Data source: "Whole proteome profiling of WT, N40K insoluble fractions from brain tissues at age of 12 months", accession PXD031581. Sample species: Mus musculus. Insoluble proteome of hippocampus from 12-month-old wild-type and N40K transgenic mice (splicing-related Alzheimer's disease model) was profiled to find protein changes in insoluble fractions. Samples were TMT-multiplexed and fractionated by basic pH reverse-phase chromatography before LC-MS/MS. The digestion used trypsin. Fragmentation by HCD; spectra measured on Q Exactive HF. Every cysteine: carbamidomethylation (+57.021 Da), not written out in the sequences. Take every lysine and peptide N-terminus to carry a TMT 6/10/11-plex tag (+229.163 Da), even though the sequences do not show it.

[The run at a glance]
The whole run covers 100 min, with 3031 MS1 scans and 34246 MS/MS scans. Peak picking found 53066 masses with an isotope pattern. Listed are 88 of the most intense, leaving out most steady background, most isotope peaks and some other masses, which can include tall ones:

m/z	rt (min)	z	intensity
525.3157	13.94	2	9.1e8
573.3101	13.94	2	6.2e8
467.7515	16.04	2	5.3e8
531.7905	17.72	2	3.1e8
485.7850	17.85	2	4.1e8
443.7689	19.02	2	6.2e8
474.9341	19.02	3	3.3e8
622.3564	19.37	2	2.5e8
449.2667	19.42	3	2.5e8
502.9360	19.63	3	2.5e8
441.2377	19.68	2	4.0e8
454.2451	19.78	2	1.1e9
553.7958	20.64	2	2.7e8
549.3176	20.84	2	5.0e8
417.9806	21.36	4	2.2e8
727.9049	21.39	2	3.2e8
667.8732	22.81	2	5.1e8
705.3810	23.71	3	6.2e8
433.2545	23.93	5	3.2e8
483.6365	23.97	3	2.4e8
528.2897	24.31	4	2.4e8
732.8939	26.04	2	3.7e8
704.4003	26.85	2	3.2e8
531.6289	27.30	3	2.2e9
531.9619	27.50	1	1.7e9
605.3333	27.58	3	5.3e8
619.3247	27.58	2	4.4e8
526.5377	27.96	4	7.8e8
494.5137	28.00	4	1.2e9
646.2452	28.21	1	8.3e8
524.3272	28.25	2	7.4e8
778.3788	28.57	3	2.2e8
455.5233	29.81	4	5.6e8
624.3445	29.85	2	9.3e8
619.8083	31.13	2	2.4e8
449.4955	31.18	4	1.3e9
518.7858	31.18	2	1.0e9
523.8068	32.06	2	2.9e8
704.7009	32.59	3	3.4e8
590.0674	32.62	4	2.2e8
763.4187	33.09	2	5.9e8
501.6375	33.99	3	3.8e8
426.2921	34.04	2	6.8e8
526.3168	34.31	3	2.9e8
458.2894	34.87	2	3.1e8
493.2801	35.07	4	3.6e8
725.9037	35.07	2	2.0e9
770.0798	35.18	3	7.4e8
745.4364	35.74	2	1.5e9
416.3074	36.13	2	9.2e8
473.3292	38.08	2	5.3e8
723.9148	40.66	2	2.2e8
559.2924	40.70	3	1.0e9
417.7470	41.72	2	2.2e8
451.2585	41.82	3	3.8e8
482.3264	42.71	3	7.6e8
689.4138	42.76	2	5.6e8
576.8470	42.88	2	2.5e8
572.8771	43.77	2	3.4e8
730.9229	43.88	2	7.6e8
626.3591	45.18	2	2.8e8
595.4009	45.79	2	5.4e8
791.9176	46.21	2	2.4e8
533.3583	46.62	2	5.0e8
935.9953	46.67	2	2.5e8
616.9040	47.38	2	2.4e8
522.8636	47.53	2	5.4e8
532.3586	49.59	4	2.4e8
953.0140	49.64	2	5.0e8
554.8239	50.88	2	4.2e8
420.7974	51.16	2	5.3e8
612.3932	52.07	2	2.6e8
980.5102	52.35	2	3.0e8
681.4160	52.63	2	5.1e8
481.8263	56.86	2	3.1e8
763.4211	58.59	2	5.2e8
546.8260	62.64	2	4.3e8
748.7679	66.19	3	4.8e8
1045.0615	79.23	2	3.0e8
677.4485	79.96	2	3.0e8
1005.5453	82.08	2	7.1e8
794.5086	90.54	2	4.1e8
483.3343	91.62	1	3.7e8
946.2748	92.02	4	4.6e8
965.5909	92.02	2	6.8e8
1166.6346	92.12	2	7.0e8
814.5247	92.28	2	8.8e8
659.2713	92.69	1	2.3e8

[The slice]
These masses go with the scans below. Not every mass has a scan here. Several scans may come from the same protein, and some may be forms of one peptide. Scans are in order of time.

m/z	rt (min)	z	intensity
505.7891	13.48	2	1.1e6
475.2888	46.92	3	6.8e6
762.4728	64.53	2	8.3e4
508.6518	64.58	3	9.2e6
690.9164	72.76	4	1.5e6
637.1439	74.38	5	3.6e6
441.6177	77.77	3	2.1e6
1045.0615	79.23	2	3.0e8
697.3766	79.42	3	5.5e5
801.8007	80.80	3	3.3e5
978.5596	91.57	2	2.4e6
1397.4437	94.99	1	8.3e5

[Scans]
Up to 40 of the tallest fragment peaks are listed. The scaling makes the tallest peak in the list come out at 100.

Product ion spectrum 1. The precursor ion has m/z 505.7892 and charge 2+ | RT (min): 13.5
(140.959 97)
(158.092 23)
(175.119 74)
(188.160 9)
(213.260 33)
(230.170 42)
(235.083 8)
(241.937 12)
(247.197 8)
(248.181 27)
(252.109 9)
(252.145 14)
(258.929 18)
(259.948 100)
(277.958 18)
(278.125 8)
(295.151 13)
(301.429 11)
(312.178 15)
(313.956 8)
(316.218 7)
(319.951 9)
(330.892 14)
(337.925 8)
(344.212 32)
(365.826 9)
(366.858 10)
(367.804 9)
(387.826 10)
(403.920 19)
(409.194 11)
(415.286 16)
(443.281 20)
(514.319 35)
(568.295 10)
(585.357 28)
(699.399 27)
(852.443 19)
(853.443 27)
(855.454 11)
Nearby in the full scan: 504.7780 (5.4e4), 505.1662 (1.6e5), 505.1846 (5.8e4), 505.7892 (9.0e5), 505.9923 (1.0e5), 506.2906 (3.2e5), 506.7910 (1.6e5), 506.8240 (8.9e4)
Explained peaks: y1-NH3 = 158.092, y1 = 175.119, tag ion = 230.170, y2-NH3 = 295.151, y2 = 312.178, a1 = 316.218, b1 = 344.212, y3-NH3 = 409.194, a2 = 415.286, b2 = 443.281, b3 = 514.319, y5 = 568.295, b4 = 585.357, b5 = 699.399
Proposed peptide: NVAANHR
Probability: 99%

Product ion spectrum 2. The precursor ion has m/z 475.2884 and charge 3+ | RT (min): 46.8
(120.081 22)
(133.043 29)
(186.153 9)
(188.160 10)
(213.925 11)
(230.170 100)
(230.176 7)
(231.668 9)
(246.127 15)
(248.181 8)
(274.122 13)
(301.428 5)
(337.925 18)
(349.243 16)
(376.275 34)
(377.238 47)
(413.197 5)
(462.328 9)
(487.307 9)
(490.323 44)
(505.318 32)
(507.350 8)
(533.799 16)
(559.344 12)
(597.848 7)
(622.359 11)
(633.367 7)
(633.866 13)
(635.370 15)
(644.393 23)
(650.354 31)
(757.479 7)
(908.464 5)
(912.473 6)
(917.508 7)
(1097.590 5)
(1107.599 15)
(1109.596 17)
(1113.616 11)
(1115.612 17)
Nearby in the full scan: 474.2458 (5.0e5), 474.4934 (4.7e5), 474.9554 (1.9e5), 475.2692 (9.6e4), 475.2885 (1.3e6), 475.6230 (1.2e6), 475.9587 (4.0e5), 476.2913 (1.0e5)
Explained peaks: imm. F = 120.081, imm. C(cam) = 133.043, tag ion = 230.170, internal IC-CO = 246.127, internal IC = 274.122, a1 = 349.243, y1 = 376.275, b1 = 377.238, a2 = 462.328, y2-H2O = 487.307, b2 = 490.323, y2 = 505.318, a3 = 622.359, y3-NH3 = 644.393, b3 = 650.354, y4-NH3 = 757.479, y5-NH3 = 917.508
Proposed peptide: FICIREK
Probability: 99%

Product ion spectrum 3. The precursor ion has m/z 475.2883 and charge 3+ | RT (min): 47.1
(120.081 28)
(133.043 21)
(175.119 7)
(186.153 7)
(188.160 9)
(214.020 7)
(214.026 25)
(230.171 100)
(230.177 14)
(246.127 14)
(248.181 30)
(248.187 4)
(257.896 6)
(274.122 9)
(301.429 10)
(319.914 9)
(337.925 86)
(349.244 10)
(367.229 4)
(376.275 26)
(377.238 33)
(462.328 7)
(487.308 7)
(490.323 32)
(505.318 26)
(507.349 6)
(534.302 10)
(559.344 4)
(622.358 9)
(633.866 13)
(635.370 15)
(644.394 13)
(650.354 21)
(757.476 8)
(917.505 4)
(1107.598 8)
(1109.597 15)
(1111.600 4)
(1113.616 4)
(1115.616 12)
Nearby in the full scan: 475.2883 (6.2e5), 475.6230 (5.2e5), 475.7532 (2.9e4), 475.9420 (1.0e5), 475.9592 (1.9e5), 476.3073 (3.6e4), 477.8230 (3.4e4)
The same precursor as scan 2 and at about the same time. Shared peaks include that scan's b1, b2, b3, y1 and y2.
Explained peaks: imm. F = 120.081, imm. C(cam) = 133.043, tag ion = 230.171, a1 = 349.244, y1 = 376.275, b1 = 377.238, a2 = 462.328, y2-H2O = 487.308, b2 = 490.323, y2 = 505.318, a3 = 622.358, y3-NH3 = 644.394, b3 = 650.354, y4-NH3 = 757.476, y5-NH3 = 917.505
Proposed peptide: FICIREK
Probability: 98%

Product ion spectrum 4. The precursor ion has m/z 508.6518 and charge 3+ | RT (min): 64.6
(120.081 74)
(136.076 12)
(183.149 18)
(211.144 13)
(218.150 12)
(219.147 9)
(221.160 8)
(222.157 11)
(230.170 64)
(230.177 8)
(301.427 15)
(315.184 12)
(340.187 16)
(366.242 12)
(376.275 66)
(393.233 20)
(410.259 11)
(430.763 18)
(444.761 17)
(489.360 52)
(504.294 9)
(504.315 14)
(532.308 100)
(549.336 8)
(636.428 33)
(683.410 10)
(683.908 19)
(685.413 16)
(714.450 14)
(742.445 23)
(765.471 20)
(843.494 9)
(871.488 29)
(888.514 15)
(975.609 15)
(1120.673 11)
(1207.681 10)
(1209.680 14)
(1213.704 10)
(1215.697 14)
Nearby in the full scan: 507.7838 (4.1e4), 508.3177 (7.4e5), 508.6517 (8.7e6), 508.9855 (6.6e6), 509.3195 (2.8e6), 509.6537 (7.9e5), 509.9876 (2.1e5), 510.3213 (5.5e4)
Explained peaks: imm. F = 120.081, imm. Y = 136.076, internal PL-CO = 183.149, internal PL = 211.144, tag ion = 230.170, b3-NH3++ = 315.184, internal PLE = 340.187, y1 = 376.275, b1 = 393.233, b5++ = 444.761, y2 = 489.360, b2-NH3 = 532.308, b2 = 549.336, y3 = 636.428, b4-NH3 = 742.445, y4 = 765.471, b5-NH3 = 871.488, b5 = 888.514, y6 = 975.609
Proposed peptide: YRPLEFLK
Probability: 99%

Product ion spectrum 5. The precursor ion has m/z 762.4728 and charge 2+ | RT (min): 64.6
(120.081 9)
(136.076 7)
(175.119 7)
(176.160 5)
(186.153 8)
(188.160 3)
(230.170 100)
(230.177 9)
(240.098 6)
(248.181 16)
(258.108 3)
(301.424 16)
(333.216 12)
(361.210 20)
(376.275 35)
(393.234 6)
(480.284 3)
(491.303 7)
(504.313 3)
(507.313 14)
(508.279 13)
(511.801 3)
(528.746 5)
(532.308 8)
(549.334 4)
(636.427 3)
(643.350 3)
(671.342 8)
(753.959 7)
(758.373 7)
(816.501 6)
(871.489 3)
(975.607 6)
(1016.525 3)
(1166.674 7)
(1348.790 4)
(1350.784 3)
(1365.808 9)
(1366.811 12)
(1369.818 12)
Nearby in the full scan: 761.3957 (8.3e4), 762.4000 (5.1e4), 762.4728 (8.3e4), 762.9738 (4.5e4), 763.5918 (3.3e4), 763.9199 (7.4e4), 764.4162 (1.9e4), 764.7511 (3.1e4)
The same neutral mass as scan 4, at another charge and at about the same time. The peaks in common include scan 4's b1, b2, y1, y3 and y6.
Explained peaks: imm. F = 120.081, imm. Y = 136.076, tag ion = 230.170, y1 = 376.275, b1 = 393.234, b2-NH3 = 532.308, b2 = 549.334, y3 = 636.427, parent-NH3++ = 753.959, b5-NH3 = 871.489, y6 = 975.607
Proposed peptide: YRPLEFLK
Probability: 90%

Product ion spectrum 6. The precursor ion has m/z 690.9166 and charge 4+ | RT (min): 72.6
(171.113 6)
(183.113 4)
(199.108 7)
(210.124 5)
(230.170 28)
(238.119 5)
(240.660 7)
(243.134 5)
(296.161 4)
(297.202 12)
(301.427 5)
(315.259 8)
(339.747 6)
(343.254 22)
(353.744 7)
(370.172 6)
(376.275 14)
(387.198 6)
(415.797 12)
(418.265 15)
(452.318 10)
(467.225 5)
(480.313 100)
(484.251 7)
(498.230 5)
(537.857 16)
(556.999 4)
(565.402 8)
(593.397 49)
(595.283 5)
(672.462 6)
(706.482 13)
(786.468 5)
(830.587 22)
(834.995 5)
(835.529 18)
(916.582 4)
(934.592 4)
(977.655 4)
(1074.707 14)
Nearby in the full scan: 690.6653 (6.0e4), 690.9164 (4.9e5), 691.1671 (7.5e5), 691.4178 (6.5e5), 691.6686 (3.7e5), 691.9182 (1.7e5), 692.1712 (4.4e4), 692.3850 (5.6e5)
Explained peaks: internal TP-CO = 171.113, internal TP = 199.108, tag ion = 230.170, b2++ = 240.660, internal IE = 243.134, internal TPP = 296.161, b3++ = 297.202, a1 = 315.259, b1 = 343.254, b4++ = 353.744, internal PTGN = 370.172, y1 = 376.275, y3++ = 415.797, b5++ = 418.265, a2 = 452.318, internal PPTGN = 467.225, b2 = 480.313, internal PTGNQ = 498.230, y5++ = 537.857, y11+++ = 556.999, a3 = 565.402, b3 = 593.397, internal PPTGNQ = 595.283, b4 = 706.482, y10++ = 786.468, y3 = 830.587, y11++ = 834.995, b5 = 835.529, b6-H2O = 916.582, b6 = 934.592, y4 = 977.655, y5 = 1074.707
Proposed peptide: LHIIEVGTPPTGNQPFPKK
Probability: 99%

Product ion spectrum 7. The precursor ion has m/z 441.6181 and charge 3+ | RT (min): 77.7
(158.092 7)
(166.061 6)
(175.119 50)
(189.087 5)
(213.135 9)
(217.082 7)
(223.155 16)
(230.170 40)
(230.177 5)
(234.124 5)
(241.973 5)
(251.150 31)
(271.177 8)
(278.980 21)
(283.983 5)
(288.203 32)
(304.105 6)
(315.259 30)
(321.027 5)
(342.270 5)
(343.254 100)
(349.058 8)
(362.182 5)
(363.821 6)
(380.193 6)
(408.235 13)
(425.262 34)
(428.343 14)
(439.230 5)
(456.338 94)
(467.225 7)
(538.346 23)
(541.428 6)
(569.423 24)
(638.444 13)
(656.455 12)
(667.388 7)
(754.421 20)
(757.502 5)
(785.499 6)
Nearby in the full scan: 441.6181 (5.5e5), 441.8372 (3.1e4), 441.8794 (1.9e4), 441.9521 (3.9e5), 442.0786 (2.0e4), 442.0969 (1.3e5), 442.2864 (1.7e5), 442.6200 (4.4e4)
Explained peaks: y1-NH3 = 158.092, y1 = 175.119, internal SE-CO = 189.087, y3++ = 213.135, internal SE = 217.082, internal LH-CO = 223.155, tag ion = 230.170, internal LH = 251.150, y2-NH3 = 271.177, y2 = 288.203, a1 = 315.259, b1 = 343.254, internal ELH-H2O = 362.182, internal ELH = 380.193, y3-NH3 = 408.235, y3 = 425.262, a2 = 428.343, b2 = 456.338, internal SELH = 467.225, y4 = 538.346, a3 = 541.428, b3 = 569.423, b4-H2O = 638.444, b4 = 656.455, y5 = 667.388, y6 = 754.421, a5 = 757.502, b5 = 785.499
Proposed peptide: LLISELHLR
Probability: 99%

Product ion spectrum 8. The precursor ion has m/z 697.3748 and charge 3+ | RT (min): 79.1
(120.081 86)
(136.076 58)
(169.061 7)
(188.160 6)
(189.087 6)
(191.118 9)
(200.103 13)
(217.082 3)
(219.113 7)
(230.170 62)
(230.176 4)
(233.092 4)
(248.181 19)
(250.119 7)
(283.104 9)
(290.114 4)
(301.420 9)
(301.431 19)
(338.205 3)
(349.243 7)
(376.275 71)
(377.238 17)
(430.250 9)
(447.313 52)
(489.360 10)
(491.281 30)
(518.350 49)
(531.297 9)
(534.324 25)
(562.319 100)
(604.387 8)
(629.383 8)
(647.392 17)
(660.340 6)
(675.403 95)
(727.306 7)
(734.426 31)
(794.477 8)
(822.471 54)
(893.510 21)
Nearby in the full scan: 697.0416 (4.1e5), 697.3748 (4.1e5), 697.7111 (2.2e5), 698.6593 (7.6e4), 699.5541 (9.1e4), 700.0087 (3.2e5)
Explained peaks: imm. F = 120.081, imm. Y = 136.076, internal SE-CO = 189.087, internal FA-CO = 191.118, internal AQ = 200.103, internal SE = 217.082, internal FA = 219.113, tag ion = 230.170, a1 = 349.243, y1 = 376.275, b1 = 377.238, y2 = 447.313, b2 = 491.281, y3 = 518.350, a3 = 534.324, b3 = 562.319, y4-H2O = 629.383, y4 = 647.392, b4 = 675.403, y5 = 734.426, a5 = 794.477, b5 = 822.471, b6 = 893.510
Proposed peptide: FNALFAQGNYSEAAK picked at isotope +1
Probability: 70%
Could also be: FNALFAQGN[Deamidated]YSEAAK (10%); FNALFAQ[Deamidated]GNYSEAAK (5%)

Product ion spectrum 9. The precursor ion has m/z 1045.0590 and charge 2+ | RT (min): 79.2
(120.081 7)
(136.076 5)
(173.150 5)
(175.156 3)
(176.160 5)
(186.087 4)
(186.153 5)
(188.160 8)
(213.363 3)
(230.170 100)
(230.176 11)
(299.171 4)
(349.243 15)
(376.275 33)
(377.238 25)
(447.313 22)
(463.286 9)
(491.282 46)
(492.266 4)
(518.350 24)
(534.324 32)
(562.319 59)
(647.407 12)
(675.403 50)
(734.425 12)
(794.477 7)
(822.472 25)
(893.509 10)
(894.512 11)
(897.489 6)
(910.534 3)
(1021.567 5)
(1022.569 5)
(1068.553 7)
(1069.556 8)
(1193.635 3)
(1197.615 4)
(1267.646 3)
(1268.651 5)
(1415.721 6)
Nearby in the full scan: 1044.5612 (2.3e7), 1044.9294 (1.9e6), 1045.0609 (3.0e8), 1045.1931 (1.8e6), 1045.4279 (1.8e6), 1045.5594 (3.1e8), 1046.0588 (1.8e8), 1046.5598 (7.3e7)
Explained peaks: imm. F = 120.081, imm. Y = 136.076, internal NA = 186.087, tag ion = 230.170, internal NAL = 299.171, a1 = 349.243, y1 = 376.275, b1 = 377.238, y2 = 447.313, a2 = 463.286, b2 = 491.282, y3 = 518.350, a3 = 534.324, b3 = 562.319, a4 = 647.407, b4 = 675.403, y5 = 734.425, a5 = 794.477, b5 = 822.472, b6 = 893.509, b6 isotope = 894.512, y6 = 897.489, b7 = 1021.567, b7 isotope = 1022.569, y8 = 1068.553, y8 isotope = 1069.556, y10 = 1267.646, y10 isotope = 1268.651
Proposed peptide: FNALFAQGNYSEAAK
Probability: 99%

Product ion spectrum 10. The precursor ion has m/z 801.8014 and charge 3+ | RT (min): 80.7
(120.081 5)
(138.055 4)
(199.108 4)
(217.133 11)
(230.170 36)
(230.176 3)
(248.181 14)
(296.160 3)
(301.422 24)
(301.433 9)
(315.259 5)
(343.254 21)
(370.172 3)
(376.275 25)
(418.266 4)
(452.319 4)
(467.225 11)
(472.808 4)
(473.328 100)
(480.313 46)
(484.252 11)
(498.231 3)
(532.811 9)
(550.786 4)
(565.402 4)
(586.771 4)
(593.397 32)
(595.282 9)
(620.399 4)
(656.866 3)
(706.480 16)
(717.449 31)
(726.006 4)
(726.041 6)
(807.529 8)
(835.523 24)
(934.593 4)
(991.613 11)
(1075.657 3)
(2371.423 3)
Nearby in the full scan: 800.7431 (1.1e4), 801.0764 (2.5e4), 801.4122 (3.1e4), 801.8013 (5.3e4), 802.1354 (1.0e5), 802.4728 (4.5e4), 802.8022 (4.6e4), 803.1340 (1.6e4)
Compared with scan 6, the neutral mass is about 357.25 Da lighter. Recurring here: scan 6's b1, b2, b3, b4, b5, b5++, b6 and y1. Shifted by that mass: that scan's y3 to 473.328 (y2 here), y4 to 620.399 (y3 here), y5 to 717.449 (y4 here).
Explained peaks: imm. F = 120.081, internal TP = 199.108, tag ion = 230.170, internal TPP = 296.160, a1 = 315.259, b1 = 343.254, internal PTGN = 370.172, y1 = 376.275, b5++ = 418.266, a2 = 452.319, internal PPTGN = 467.225, y2 = 473.328, b2 = 480.313, internal PTGNQ = 498.231, a3 = 565.402, b3 = 593.397, internal PPTGNQ = 595.282, y3 = 620.399, b4 = 706.480, y4 = 717.449, a5 = 807.529, b5 = 835.523, b6 = 934.593, b7 = 991.613
Proposed peptide: LHIIEVGTPPTGNQPFPK
Probability: 99%

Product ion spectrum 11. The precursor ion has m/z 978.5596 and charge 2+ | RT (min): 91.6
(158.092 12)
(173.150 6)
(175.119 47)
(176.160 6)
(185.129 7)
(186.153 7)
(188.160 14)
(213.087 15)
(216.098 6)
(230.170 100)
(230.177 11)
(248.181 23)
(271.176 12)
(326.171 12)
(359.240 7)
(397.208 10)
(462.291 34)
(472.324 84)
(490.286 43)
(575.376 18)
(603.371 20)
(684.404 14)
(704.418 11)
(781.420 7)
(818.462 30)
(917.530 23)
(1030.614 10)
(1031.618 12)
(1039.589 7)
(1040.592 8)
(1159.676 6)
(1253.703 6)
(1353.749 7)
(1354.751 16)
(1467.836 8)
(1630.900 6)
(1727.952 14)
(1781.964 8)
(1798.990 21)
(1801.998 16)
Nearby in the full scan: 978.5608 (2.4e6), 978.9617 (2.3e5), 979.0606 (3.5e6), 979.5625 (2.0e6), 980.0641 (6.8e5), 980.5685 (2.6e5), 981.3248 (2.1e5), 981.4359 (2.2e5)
Explained peaks: y1-NH3 = 158.092, y1 = 175.119, internal LA = 185.129, internal PD = 213.087, internal TN = 216.098, tag ion = 230.170, y2-NH3 = 271.176, internal PDL = 326.171, y3 = 359.240, internal PDLA = 397.208, a2 = 462.291, y4 = 472.324, b2 = 490.286, a3 = 575.376, b3 = 603.371, y6 = 684.404, b4 = 704.418, y7-NH3 = 781.420, b5 = 818.462, b6 = 917.530, b7 = 1030.614, b7 isotope = 1031.618, y9 = 1039.589, y9 isotope = 1040.592, y12 = 1353.749
Proposed peptide: PYITNVLQNPDLALR
Probability: 99%

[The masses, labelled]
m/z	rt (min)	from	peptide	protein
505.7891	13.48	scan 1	NVAANHR	Pitpnm2
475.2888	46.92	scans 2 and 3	FICIREK	Cltc
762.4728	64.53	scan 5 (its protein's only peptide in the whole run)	YRPLEFLK	Flywch1 (rests on one peptide)
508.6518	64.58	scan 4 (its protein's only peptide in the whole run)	YRPLEFLK	Flywch1 (rests on one peptide)
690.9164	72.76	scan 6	LHIIEVGTPPTGNQPFPKK	Cltc
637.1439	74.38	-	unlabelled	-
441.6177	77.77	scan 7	LLISELHLR	Pitpnm2
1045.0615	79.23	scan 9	FNALFAQGNYSEAAK	Cltc
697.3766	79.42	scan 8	FNALFAQGNYSEAAK picked at isotope +1 (modification uncertain)	Cltc
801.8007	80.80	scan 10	LHIIEVGTPPTGNQPFPK	Cltc
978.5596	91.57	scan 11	PYITNVLQNPDLALR	Cltc
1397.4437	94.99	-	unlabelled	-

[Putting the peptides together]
- Scans 1 and 7: 2 peptides of Membrane-associated phosphatidylinositol transfer protein 2 (Pitpnm2, Q6ZPQ6). These scans cover residues 986-992 and 1181-1189 of its 1335 residues.
- Scans 2, 3, 6, 8, 9, 10 and 11: 5 peptides of Clathrin heavy chain 1 (Cltc, Q68FD5). These scans cover residues 37-43, 228-246, 336-350 and 368-382 of its 1675 residues.